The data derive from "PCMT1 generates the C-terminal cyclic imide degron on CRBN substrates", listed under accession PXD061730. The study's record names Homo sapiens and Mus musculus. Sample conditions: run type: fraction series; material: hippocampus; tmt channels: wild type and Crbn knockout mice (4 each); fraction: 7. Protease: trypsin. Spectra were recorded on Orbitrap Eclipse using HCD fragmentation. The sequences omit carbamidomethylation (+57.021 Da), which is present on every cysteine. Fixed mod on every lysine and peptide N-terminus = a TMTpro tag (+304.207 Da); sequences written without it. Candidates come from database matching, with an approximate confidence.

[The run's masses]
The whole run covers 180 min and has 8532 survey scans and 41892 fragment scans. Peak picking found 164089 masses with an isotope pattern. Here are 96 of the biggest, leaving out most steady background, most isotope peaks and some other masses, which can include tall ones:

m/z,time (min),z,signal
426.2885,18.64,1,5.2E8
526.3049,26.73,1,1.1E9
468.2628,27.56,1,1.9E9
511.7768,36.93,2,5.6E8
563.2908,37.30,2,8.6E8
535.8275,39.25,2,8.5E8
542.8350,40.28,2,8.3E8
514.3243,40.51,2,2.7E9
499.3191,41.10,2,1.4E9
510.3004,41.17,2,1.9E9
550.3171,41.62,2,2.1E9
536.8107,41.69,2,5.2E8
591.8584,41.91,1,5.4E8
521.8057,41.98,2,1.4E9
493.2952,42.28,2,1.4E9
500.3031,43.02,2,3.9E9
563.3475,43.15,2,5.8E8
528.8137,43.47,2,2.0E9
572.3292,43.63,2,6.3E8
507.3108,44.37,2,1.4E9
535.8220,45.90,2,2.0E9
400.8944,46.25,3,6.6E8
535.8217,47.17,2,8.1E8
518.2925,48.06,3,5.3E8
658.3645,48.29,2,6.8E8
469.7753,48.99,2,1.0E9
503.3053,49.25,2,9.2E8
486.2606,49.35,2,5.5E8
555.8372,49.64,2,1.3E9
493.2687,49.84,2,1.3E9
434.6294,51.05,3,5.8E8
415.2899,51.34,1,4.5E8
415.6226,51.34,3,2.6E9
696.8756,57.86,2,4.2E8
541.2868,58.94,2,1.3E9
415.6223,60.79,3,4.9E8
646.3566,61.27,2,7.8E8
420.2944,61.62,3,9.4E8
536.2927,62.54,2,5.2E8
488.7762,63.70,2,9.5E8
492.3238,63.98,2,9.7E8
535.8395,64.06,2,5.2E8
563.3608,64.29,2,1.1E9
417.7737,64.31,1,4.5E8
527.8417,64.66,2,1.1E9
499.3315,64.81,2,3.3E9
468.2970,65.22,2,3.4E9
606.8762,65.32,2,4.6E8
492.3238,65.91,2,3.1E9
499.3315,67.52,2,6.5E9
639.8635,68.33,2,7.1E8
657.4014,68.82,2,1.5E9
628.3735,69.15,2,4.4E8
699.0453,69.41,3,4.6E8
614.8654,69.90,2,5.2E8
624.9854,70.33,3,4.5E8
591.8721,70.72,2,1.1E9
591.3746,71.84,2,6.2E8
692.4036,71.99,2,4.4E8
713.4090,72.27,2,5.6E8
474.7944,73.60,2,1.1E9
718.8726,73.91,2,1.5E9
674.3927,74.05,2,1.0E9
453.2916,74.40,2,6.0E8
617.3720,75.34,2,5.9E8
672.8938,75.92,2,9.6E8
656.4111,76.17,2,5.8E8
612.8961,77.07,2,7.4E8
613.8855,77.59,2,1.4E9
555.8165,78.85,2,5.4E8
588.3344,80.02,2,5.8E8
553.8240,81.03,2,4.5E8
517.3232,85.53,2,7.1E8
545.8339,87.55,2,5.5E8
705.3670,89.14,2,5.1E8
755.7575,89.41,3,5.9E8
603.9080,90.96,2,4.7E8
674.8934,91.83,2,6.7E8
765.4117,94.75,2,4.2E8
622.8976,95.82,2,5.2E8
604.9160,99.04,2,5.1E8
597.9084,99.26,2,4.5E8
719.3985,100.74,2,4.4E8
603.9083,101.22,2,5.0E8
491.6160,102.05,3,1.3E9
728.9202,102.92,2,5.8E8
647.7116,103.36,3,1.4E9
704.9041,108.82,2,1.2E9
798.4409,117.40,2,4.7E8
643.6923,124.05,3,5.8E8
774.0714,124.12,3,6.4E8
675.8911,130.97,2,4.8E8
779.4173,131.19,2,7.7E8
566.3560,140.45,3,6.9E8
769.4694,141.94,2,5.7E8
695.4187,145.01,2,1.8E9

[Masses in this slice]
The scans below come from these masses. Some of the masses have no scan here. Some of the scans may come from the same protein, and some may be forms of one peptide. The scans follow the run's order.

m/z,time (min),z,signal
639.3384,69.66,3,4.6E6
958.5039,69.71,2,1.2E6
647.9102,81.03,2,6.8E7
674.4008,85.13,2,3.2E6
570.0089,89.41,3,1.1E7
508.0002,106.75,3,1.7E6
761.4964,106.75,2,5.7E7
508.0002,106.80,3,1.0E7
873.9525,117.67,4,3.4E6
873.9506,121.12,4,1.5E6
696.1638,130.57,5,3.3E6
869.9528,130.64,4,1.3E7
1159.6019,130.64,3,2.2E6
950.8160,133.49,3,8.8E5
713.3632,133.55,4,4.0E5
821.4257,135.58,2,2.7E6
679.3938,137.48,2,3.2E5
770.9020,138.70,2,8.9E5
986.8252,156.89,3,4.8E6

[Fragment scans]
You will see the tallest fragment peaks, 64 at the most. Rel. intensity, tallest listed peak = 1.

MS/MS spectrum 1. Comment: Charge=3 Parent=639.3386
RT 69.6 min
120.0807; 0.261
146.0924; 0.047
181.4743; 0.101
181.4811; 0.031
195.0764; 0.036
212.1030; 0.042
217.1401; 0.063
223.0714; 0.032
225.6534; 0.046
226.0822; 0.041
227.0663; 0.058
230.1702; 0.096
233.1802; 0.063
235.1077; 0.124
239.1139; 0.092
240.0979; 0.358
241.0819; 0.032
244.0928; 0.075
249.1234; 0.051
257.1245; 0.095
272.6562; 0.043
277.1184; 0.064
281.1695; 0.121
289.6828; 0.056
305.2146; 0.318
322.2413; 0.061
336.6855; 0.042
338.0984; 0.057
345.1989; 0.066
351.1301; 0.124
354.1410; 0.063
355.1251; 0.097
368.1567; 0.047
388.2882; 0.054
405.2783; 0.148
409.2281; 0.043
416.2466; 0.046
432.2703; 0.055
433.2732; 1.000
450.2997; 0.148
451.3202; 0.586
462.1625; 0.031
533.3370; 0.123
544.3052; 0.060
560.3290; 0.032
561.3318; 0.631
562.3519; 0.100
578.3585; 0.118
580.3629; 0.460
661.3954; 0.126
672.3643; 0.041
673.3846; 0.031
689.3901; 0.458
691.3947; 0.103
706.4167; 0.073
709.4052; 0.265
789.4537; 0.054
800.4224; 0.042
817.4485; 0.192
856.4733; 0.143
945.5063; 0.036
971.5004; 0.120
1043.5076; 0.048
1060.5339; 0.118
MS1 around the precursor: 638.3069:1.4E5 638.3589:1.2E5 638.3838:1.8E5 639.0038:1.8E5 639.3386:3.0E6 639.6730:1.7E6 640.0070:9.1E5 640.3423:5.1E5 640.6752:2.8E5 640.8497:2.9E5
Leading candidate: QQQQQDFEEK
Reliability: secure, 99%
Protein: Rab GTPase-binding effector protein 2 (Rabep2, Q91WG2)
Explained peaks: 433.2732 [b1], 561.3318 [b2], 451.3202 [y1], 580.3629 [y2], 689.3901 [b3], 305.2146 [intact tag], 709.4052 [y3], 120.0807 [Imm-F], 817.4485 [b4], 405.2783 [a1], 856.4733 [y4], 661.3954 [a3], 533.3370 [a2], 971.5004 [y5], 1060.5339 [b6], 691.3947 [y3-H2O], 562.3519 [y2-H2O], 257.1245 [QQ internal], 244.0928 [QD internal], 277.1184 [FE internal], 544.3052 [b2-NH3], 789.4537 [a4], 249.1234 [FE-CO internal], 1043.5076 [b6-NH3], 800.4224 [b4-NH3], 672.3643 [b3-NH3], 945.5063 [b5]

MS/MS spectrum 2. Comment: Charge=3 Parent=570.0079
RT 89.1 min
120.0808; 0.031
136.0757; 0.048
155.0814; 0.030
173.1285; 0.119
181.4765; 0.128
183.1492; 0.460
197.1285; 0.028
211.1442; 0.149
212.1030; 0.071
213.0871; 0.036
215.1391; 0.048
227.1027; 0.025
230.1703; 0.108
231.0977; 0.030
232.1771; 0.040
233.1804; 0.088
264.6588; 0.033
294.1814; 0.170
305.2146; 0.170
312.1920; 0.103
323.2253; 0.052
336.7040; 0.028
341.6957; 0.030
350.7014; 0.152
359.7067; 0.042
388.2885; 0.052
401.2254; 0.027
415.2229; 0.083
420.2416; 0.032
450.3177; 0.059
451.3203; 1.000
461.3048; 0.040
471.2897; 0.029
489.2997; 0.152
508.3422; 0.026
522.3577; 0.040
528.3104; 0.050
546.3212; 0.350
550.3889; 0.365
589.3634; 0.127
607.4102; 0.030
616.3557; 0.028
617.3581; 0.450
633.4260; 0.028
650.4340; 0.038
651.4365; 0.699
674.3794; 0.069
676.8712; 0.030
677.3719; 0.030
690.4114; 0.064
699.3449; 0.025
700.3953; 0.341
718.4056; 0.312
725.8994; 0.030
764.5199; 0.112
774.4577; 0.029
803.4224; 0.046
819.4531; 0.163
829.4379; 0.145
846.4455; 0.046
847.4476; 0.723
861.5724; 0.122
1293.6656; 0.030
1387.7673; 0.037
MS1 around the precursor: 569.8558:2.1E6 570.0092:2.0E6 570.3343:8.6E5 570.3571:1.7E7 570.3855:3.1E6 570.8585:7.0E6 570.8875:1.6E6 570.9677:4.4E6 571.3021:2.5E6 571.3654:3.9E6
Leading candidate: PSGATEPITVK
Reliability: secure, 99%
Protein: ELAV-like protein 4 (Elavl4, Q61701)
Explained peaks: 451.3203 [y1], 847.4476 [b6], 651.4365 [y3], 183.1492 [PI-CO internal], 617.3581 [b4], 550.3889 [y2], 546.3212 [b3], 700.3953 [b5-H2O], 718.4056 [b5], 305.2146 [intact tag], 294.1814 [PIT-H2O internal], 819.4531 [a6], 489.2997 [b2], 211.1442 [PI internal], 829.4379 [b6-H2O], 589.3634 [a4], 861.5724 [y5], 764.5199 [y4], 312.1920 [PIT internal], 690.4114 [a5], 528.3104 [b3-H2O], 215.1391 [IT internal], 461.3048 [a2], 213.0871 [TE-H2O internal], 231.0977 [TE internal], 471.2897 [b2-H2O], 197.1285 [IT-H2O internal], 633.4260 [y3-H2O], 227.1027 [EP internal]

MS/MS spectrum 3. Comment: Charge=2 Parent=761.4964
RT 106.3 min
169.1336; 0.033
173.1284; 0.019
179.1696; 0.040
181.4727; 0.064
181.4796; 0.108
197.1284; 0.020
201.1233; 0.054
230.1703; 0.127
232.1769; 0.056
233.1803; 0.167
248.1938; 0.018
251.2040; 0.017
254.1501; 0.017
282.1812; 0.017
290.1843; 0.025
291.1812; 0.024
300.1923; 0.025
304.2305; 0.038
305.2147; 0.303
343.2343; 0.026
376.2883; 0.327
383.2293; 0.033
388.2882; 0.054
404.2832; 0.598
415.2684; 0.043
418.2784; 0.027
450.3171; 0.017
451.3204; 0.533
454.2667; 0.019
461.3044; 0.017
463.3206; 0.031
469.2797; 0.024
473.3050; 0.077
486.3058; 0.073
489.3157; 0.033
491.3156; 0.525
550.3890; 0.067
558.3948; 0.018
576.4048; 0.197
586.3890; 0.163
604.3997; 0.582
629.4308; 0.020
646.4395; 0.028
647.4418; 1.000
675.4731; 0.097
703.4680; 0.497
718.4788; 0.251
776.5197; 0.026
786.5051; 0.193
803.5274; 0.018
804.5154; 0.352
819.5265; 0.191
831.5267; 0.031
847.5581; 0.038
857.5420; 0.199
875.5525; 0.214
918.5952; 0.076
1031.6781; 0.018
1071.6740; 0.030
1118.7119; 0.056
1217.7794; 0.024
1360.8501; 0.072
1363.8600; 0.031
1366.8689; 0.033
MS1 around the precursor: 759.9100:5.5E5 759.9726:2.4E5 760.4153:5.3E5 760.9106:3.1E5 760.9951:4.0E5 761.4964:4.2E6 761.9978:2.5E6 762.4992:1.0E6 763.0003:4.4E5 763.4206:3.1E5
Leading candidate: VSLVTAPVK
Reliability: secure, 99%
Protein: Reticulon-1 (Rtn1, Q8K0T0)
Explained peaks: 647.4418 [y3], 404.2832 [b1], 604.3997 [b3], 451.3204 [y1], 491.3156 [b2], 703.4680 [b4], 804.5154 [b5], 376.2883 [a1], 305.2147 [intact tag], 718.4788 [y4], 875.5525 [b6], 857.5420 [b6-H2O], 576.4048 [a3], 786.5051 [b5-H2O], 819.5265 [y5], 586.3890 [b3-H2O], 675.4731 [a4], 473.3050 [b2-H2O], 918.5952 [y6], 550.3890 [y2], 1118.7119 [y8], 201.1233 [SL internal], 847.5581 [a6], 169.1336 [PV-CO internal], 463.3206 [a2], 1071.6740 [b8], 776.5197 [a5], 300.1923 [SLV internal], 197.1284 [PV internal], 629.4308 [y3-H2O], 173.1284 [SL-CO internal], 1031.6781 [y7], 282.1812 [SLV-H2O internal]

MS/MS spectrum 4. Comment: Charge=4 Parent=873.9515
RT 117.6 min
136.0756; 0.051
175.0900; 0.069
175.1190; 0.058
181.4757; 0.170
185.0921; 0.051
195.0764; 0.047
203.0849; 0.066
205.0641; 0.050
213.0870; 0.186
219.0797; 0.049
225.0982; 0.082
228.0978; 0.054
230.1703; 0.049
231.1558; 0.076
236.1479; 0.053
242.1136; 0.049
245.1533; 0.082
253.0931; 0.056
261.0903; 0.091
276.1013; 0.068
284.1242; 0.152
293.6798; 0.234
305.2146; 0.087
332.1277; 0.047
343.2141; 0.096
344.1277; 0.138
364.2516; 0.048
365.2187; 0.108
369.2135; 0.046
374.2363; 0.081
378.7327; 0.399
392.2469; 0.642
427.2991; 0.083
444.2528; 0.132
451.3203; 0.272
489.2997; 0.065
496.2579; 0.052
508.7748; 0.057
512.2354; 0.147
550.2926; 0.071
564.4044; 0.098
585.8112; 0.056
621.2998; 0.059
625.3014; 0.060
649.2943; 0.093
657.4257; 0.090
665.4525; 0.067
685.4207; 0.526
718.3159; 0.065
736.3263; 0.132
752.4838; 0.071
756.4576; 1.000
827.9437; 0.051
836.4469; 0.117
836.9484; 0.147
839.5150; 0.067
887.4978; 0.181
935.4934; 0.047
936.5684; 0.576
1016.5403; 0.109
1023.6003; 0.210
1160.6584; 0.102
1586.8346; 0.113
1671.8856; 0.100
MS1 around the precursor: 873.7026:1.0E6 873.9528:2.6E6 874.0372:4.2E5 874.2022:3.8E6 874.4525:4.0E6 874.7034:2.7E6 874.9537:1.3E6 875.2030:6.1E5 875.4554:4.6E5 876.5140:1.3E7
Leading candidate: SPPVAMETASTGM[Oxidation]AAVPDALDHSPSSTLK
Reliability: secure, 99%
Protein: Reticulon-1 (Rtn1, Q8K0T0)
Explained peaks: 756.4576 [b5], 392.2469 [b1], 936.5684 [y6], 685.4207 [b4], 451.3203 [y1], 1023.6003 [y7], 213.0870 [PD internal], 887.4978 [b6], 284.1242 [PDA internal], 836.9484 [y13 2+ 13C], 512.2354 [PDALD internal], 836.4469 [y13 2+], 1016.5403 [b7], 365.2187 [PPVA internal], 1160.6584 [y8], 1671.8856 [y13], 564.4044 [y2], 649.2943 [PDALDH internal], 261.0903 [ME internal], 657.4257 [a4], 305.2146 [intact tag], 225.0982 [HS internal], 752.4838 [y4], 175.0900 [AM-CO internal], 276.1013 [GM[Oxidation]A internal], 839.5150 [y5], 665.4525 [y3], 203.0849 [AM internal], 489.2997 [b2], 625.3014 [PPVAME internal], 253.0931 [DH internal], 496.2579 [PPVAM internal], 185.0921 [SP internal], 205.0641 [GM[Oxidation] internal], 219.0797 [M[Oxidation]A internal], 364.2516 [a1], 332.1277 [AME internal]

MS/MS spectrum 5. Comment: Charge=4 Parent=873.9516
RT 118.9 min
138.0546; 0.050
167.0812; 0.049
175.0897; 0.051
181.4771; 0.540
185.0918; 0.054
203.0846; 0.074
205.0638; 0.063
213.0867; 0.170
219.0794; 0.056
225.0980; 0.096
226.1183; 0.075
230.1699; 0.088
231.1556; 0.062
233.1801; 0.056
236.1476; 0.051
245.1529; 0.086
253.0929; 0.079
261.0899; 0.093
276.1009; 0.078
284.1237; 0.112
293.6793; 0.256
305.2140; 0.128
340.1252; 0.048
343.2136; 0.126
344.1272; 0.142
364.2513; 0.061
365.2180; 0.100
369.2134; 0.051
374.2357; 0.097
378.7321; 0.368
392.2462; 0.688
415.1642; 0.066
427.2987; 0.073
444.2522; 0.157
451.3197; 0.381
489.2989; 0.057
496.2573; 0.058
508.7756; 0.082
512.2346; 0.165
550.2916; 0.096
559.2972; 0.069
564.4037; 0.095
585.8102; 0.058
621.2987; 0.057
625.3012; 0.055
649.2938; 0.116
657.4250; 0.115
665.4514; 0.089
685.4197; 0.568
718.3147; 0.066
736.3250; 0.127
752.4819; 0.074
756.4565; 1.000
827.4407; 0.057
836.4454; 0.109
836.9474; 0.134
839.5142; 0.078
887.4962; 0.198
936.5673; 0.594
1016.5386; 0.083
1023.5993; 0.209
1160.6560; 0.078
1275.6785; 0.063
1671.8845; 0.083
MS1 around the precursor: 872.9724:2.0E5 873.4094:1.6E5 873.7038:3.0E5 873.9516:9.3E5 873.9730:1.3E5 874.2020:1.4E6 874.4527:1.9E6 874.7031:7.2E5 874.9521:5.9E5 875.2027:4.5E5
Same precursor as scan 4. Shared peaks include scan 4's y3, y4, y5, y6, y7, y8, y13 and y13 2+.
Leading candidate: SPPVAMETASTGM[Oxidation]AAVPDALDHSPSSTLK
Reliability: secure, 99%
Protein: Reticulon-1 (Rtn1, Q8K0T0)
Explained peaks: 756.4565 [b5], 392.2462 [b1], 936.5673 [y6], 685.4197 [b4], 451.3197 [y1], 1023.5993 [y7], 887.4962 [b6], 213.0867 [PD internal], 512.2346 [PDALD internal], 836.9474 [y13 2+ 13C], 305.2140 [intact tag], 649.2938 [PDALDH internal], 657.4250 [a4], 284.1237 [PDA internal], 836.4454 [y13 2+], 365.2180 [PPVA internal], 225.0980 [HS internal], 564.4037 [y2], 261.0899 [ME internal], 665.4514 [y3], 1671.8845 [y13], 1016.5386 [b7], 253.0929 [DH internal], 276.1009 [GM[Oxidation]A internal], 839.5142 [y5], 1160.6560 [y8], 752.4819 [y4], 203.0846 [AM internal], 205.0638 [GM[Oxidation] internal], 364.2513 [a1], 496.2573 [PPVAM internal], 827.4407 [y13-H2O 2+], 489.2989 [b2], 219.0794 [M[Oxidation]A internal], 625.3012 [PPVAME internal], 185.0918 [SP internal], 175.0897 [AM-CO internal], 167.0812 [SP-H2O internal], 340.1252 [DHS internal]

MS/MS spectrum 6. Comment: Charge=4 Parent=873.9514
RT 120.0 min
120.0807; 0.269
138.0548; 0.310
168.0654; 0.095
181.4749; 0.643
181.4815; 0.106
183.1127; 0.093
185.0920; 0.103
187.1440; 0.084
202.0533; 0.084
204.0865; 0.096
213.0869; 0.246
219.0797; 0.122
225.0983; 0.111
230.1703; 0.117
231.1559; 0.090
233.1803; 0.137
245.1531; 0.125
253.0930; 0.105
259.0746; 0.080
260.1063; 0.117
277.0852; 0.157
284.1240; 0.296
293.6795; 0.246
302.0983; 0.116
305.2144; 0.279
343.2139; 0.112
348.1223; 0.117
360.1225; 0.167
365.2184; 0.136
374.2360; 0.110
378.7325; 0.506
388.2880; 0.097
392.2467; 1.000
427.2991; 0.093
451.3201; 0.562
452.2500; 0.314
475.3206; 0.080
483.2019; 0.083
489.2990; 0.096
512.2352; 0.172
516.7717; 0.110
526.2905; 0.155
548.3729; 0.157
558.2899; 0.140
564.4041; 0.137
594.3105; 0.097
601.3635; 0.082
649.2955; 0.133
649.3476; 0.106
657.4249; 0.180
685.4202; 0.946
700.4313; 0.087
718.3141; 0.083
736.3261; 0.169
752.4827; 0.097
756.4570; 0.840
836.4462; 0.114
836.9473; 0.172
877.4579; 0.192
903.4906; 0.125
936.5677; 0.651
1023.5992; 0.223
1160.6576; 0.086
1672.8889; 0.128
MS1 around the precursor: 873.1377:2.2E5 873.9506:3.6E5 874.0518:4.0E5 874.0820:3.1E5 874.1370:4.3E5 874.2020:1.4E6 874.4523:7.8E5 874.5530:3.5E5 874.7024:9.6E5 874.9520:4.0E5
The same precursor as scan 4, but 2 min later. A modification may sit on another residue here, which would move the fragments between the two sites. Shared peaks include that scan's b5, y1, y2, y4, y6, y7, y8 and y13 2+.
Leading candidate: SPPVAM[Oxidation]ETASTGMAAVPDALDHSPSSTLK
Reliability: probable, 90%
Protein: Reticulon-1 (Rtn1, Q8K0T0)
Explained peaks: 392.2467 [b1], 685.4202 [b4], 756.4570 [b5], 936.5677 [y6], 451.3201 [y1], 284.1240 [PDA internal], 305.2144 [intact tag], 1023.5992 [y7], 657.4249 [a4], 836.9473 [y13 2+ 13C], 512.2352 [PDALD internal], 564.4041 [y2], 365.2184 [PPVA internal], 649.2955 [PDALDH internal], 903.4906 [b6], 260.1063 [GMA internal], 348.1223 [AM[Oxidation]E internal], 836.4462 [y13 2+], 752.4827 [y4], 489.2990 [b2], 1160.6576 [y8]

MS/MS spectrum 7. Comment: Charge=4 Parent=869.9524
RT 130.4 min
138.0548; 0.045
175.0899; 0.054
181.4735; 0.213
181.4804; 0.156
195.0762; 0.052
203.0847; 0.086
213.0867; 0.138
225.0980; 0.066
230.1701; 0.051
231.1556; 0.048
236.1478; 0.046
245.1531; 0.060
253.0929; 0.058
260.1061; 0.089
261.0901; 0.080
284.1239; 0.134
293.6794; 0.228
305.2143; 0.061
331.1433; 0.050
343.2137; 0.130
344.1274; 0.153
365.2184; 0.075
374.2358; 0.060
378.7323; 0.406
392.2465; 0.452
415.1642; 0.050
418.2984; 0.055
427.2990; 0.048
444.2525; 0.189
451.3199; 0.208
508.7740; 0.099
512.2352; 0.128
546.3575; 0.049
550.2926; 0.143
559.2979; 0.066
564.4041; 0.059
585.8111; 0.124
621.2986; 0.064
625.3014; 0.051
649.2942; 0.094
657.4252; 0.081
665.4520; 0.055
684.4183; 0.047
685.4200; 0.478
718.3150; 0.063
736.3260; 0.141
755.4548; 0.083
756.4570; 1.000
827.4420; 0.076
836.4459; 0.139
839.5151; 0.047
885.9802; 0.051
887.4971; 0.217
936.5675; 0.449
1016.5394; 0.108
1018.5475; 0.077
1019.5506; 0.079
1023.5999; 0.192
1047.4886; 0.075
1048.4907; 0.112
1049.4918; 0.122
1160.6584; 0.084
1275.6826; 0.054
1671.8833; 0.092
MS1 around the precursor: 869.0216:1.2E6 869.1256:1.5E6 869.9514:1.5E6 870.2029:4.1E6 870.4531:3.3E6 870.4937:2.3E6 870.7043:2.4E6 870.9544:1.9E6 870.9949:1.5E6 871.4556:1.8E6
Relative to scan 6, the neutral mass is about 16.00 Da lighter. Recurring here: that scan's b4, b5, y1, y2, y6, y7, y8 and y13 2+. Shifted by that mass: that scan's b6 to 887.4971.
Leading candidate: SPPVAMETASTGMAAVPDALDHSPSSTLK
Reliability: secure, 99%
Protein: Reticulon-1 (Rtn1, Q8K0T0)
Explained peaks: 756.4570 [b5], 685.4200 [b4], 392.2465 [b1], 936.5675 [y6], 887.4971 [b6], 451.3199 [y1], 1023.5999 [y7], 836.4459 [y13 2+], 213.0867 [PD internal], 284.1239 [PDA internal], 512.2352 [PDALD internal], 1016.5394 [b7], 649.2942 [PDALDH internal], 1671.8833 [y13], 260.1061 [GMA internal], 203.0847 [AM internal], 1160.6584 [y8], 657.4252 [a4], 261.0901 [ME internal], 827.4420 [y13-H2O 2+], 365.2184 [PPVA internal], 225.0980 [HS internal], 305.2143 [intact tag], 564.4041 [y2], 253.0929 [DH internal], 665.4520 [y3], 175.0899 [AM-CO internal], 885.9802 [y14 2+], 625.3014 [PPVAME internal], 331.1433 [GMAA internal], 839.5151 [y5]

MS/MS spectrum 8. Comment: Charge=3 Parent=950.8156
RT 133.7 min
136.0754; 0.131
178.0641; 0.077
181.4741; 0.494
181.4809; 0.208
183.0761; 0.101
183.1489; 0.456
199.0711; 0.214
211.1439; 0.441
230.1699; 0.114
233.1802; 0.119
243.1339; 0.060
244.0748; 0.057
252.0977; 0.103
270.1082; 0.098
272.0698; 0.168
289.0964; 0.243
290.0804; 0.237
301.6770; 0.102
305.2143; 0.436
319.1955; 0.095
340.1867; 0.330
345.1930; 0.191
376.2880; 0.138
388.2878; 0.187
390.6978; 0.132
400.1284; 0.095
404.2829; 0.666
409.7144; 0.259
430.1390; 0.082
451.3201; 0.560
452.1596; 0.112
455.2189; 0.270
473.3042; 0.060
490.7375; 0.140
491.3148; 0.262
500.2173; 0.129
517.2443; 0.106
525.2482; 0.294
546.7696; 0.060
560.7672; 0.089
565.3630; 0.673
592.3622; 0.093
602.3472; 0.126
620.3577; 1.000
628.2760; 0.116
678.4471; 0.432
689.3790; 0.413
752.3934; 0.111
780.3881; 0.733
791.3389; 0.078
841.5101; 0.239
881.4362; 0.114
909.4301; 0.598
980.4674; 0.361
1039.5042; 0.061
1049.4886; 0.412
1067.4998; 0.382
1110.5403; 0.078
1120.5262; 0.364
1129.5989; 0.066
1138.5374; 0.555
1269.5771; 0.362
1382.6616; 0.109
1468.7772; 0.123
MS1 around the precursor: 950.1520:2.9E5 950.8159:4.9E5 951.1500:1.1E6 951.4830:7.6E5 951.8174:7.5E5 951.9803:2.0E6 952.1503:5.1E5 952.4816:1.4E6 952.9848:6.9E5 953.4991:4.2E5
Leading candidate: VSECEASAMLPLECQYLNK
Reliability: secure, 99%
Protein: Negative elongation factor A (Nelfa, Q8BG30)
Explained peaks: 620.3577 [b3], 780.3881 [b4], 565.3630 [y2], 404.2829 [b1], 909.4301 [b5], 451.3201 [y1], 1138.5374 [b8], 183.1489 [LP-CO internal], 211.1439 [LP internal], 305.2143 [intact tag], 678.4471 [y3], 1049.4886 [b7-H2O], 1067.4998 [b7], 1120.5262 [b8-H2O], 1269.5771 [b9], 980.4674 [b6], 340.1867 [PLE internal], 491.3148 [b2], 289.0964 [CQ internal], 841.5101 [y4], 290.0804 [EC internal], 272.0698 [EC-H2O internal], 376.2880 [a1], 136.0754 [Imm-Y], 500.2173 [PLEC internal], 602.3472 [b3-H2O], 1468.7772 [y9], 628.2760 [PLECQ internal], 881.4362 [a5], 452.1596 [CQY internal], 752.3934 [a4], 1382.6616 [b10], 592.3622 [a3], 1110.5403 [a8], 791.3389 [PLECQY internal], 1129.5989 [y6], 1039.5042 [a7], 243.1339 [LE internal], 473.3042 [b2-H2O]

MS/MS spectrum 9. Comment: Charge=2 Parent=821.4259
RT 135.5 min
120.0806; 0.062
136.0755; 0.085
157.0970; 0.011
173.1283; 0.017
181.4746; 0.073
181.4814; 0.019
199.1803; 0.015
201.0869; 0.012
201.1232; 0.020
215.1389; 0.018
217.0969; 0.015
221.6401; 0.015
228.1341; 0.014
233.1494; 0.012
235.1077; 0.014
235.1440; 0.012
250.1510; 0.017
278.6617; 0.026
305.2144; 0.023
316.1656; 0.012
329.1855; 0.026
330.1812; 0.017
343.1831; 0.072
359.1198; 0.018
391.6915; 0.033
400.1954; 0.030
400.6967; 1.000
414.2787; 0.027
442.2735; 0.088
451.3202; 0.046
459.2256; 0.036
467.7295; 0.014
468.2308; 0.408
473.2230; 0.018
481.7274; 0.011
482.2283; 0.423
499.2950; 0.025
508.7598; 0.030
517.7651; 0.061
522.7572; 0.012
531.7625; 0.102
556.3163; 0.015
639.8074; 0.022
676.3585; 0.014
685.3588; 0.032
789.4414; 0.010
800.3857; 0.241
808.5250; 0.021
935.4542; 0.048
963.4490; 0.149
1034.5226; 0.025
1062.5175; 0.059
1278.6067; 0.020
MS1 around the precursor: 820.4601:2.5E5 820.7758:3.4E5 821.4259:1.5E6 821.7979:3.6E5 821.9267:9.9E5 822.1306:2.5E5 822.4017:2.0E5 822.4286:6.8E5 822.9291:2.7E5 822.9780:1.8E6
Leading candidate: HGGEDYVFSLLT
Reliability: secure, 99%
Protein: Cytochrome c1, heme protein, mitochondrial (Cyc1, Q9D0M3)
Explained peaks: 482.2283 [b6 2+], 800.3857 [b5], 963.4490 [b6], 531.7625 [b7 2+], 442.2735 [b1], 136.0755 [Imm-Y], 120.0806 [Imm-F], 1062.5175 [b7], 935.4542 [a6], 685.3588 [b4], 414.2787 [a1], 1034.5226 [a7], 499.2950 [b2], 305.2144 [intact tag], 639.8074 [b9-H2O 2+], 1278.6067 [b9-H2O], 473.2230 [b6-H2O 2+], 215.1389 [y2-H2O], 359.1198 [GGED internal], 556.3163 [b3], 233.1494 [y2], 522.7572 [b7-H2O 2+]

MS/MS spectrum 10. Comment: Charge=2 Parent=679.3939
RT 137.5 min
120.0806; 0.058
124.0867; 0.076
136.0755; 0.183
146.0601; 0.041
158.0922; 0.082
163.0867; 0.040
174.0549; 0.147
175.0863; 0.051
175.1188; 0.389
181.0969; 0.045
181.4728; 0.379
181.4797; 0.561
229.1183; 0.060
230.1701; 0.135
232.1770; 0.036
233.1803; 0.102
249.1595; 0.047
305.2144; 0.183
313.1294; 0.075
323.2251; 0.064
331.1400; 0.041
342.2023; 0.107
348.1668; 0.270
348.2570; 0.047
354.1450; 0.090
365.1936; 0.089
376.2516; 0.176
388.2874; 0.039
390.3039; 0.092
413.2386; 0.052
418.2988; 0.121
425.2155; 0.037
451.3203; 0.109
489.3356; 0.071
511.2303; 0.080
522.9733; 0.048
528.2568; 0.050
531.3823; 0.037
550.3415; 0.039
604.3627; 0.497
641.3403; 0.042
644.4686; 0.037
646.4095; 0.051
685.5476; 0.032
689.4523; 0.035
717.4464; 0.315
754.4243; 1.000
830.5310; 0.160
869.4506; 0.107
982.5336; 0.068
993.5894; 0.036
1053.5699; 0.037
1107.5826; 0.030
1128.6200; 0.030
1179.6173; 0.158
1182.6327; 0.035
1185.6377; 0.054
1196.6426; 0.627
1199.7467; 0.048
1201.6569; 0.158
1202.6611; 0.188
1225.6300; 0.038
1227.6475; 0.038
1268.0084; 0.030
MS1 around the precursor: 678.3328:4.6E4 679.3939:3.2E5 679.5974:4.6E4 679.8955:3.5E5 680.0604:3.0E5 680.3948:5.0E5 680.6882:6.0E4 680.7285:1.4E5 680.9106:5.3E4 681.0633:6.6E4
Leading candidate: AIDLLYW[Trp->Kynurenin]R
Reliability: probable, 90%
Protein: Reticulon-1 (Rtn1, Q8K0T0)
Explained peaks: 754.4243 [y5], 604.3627 [b3], 175.1188 [y1], 717.4464 [b4], 348.1668 [y2-NH3], 136.0755 [Imm-Y], 305.2144 [intact tag], 376.2516 [b1], 830.5310 [b5], 869.4506 [y6], 342.2023 [IDL internal], 354.1450 [YW[Trp->Kynurenin] internal], 365.1936 [y2], 158.0922 [y1-NH3], 511.2303 [y3-NH3], 489.3356 [b2], 982.5336 [y7], 229.1183 [ID internal], 528.2568 [y3], 348.2570 [a1], 641.3403 [y4], 993.5894 [b6], 689.4523 [a4]

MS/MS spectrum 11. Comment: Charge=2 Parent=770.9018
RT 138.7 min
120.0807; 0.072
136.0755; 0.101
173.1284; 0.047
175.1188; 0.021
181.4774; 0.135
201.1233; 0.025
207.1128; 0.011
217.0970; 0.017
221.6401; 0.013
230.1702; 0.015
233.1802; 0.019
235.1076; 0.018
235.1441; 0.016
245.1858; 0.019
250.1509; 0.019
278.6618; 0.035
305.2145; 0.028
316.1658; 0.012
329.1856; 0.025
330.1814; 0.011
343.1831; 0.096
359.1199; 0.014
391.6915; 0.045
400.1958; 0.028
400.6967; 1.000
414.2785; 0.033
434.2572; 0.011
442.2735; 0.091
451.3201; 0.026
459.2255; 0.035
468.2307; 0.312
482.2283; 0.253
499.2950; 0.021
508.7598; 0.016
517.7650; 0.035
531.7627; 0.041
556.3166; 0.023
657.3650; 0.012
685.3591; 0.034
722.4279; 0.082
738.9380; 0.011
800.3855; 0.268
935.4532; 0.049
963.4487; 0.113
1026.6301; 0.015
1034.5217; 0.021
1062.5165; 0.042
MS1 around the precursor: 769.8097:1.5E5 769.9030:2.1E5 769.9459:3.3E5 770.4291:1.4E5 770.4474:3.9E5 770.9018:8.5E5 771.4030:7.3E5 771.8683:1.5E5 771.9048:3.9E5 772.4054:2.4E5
Relative to scan 9, this peptide measures about 101.05 Da lighter. Shared peaks include scan 9's b2, b3, b4, b5, b6, b6 2+, b7 and b7 2+.
Leading candidate: HGGEDYVFSLL
Reliability: secure, 99%
Protein: Cytochrome c1, heme protein, mitochondrial (Cyc1, Q9D0M3)
Explained peaks: 400.6967 [b5 2+], 800.3855 [b5], 482.2283 [b6 2+], 963.4487 [b6], 136.0755 [Imm-Y], 442.2735 [b1], 120.0807 [Imm-F], 935.4532 [a6], 173.1284 [SL-CO internal], 391.6915 [b5-H2O 2+], 1062.5165 [b7], 531.7627 [b7 2+], 685.3591 [b4], 414.2785 [a1], 305.2145 [intact tag], 201.1233 [SL internal], 556.3166 [b3], 1034.5217 [a7], 499.2950 [b2], 245.1858 [y2], 235.1076 [FS internal], 217.0970 [FS-H2O internal], 359.1199 [GGED internal], 657.3650 [a4], 207.1128 [FS-CO internal]

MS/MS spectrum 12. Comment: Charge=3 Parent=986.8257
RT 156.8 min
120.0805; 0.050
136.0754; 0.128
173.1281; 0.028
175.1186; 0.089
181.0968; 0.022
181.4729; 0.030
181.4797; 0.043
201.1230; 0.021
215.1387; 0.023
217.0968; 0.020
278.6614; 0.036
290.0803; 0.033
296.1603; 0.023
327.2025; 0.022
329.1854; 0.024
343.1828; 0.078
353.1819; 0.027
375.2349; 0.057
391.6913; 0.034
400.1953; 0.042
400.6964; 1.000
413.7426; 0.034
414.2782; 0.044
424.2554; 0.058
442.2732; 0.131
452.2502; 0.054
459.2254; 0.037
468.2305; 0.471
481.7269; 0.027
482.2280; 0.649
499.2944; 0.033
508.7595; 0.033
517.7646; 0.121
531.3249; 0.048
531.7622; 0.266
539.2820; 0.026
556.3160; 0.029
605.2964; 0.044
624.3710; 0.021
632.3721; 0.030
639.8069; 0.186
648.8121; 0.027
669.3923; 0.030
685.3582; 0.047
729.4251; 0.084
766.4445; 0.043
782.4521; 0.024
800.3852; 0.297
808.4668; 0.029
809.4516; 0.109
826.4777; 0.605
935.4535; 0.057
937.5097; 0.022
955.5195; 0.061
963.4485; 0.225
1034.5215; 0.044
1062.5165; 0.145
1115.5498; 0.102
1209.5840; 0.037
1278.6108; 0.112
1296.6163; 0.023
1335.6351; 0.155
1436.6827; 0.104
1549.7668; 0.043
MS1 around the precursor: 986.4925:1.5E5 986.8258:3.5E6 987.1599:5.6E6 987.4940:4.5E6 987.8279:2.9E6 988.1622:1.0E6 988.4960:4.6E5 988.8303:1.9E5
Against scan 9, this peptide measures about 1316.62 Da heavier. Recurring here: that scan's b2, b3, b4, b5, b6, b6 2+, b7 and b7 2+. Shifted by that mass: scan 9's y2 to 1549.7668 (y14 here).
Leading candidate: HGGEDYVFSLLTGYCEPPTGVSLR
Reliability: secure, 99%
Protein: Cytochrome c1, heme protein, mitochondrial (Cyc1, Q9D0M3)
Explained peaks: 400.6964 [b5 2+], 482.2280 [b6 2+], 826.4777 [y8], 800.3852 [b5], 531.7622 [b7 2+], 963.4485 [b6], 639.8069 [y11 2+], 1335.6351 [y12], 1062.5165 [b7], 442.2732 [b1], 136.0754 [Imm-Y], 1278.6108 [y11], 809.4516 [y8-NH3], 1436.6827 [y13], 1115.5498 [y10], 175.1186 [y1], 729.4251 [y7], 343.1828 [b4 2+], 955.5195 [y9], 935.4535 [a6], 375.2349 [y3], 452.2502 [PPTGV internal], 120.0805 [Imm-F], 531.3249 [y5], 685.3582 [b4], 605.2964 [b8 2+], 1034.5215 [a7], 414.2782 [a1], 1549.7668 [y14], 1209.5840 [b8], 278.6614 [b3 2+], 413.7426 [y8 2+], 391.6913 [b5-H2O 2+], 290.0803 [CE internal], 499.2944 [b2], 632.3721 [y6], 556.3160 [b3], 808.4668 [y8-H2O], 173.1281 [SL-CO internal], 353.1819 [PPTG internal], 648.8121 [b9 2+], 539.2820 [PPTGVS internal], 215.1387 [LT internal], 1296.6163 [b9], 296.1603 [PPT internal], 937.5097 [y9-H2O], 201.1230 [SL internal]

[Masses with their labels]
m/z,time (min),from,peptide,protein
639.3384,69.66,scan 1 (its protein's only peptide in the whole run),QQQQQDFEEK,Rabep2 (rests on one peptide)
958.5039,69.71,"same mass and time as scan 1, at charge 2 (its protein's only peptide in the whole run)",QQQQQDFEEK,Rabep2 (rests on one peptide)
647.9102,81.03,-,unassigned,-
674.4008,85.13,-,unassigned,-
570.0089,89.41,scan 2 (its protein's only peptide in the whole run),PSGATEPITVK,Elavl4 (rests on one peptide)
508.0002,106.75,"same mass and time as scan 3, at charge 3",VSLVTAPVK,Rtn1
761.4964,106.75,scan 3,VSLVTAPVK,Rtn1
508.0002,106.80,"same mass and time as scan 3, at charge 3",VSLVTAPVK,Rtn1
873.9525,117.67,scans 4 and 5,SPPVAMETASTGM[Oxidation]AAVPDALDHSPSSTLK,Rtn1
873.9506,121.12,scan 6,SPPVAM[Oxidation]ETASTGMAAVPDALDHSPSSTLK,Rtn1
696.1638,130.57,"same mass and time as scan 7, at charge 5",SPPVAMETASTGMAAVPDALDHSPSSTLK,Rtn1
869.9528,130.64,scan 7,SPPVAMETASTGMAAVPDALDHSPSSTLK,Rtn1
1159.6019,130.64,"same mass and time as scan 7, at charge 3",SPPVAMETASTGMAAVPDALDHSPSSTLK,Rtn1
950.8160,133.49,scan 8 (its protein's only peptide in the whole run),VSECEASAMLPLECQYLNK,Nelfa (rests on one peptide)
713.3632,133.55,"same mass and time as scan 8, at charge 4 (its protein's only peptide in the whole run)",VSECEASAMLPLECQYLNK,Nelfa (rests on one peptide)
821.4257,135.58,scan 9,HGGEDYVFSLLT,Cyc1
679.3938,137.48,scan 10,AIDLLYW[Trp->Kynurenin]R,Rtn1
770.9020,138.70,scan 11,HGGEDYVFSLL,Cyc1
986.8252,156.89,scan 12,HGGEDYVFSLLTGYCEPPTGVSLR,Cyc1

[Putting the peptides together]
- Scans 3, 4, 5, 6, 7 and 10: 3 peptides of Reticulon-1 (Rtn1, Q8K0T0). These scans cover residues 70-98, 274-282 and 593-600 of its 780 residues.
- Scans 9, 11 and 12: 3 peptides of Cytochrome c1, heme protein, mitochondrial (Cyc1, Q9D0M3). These scans cover residues 205-228 of its 325 residues.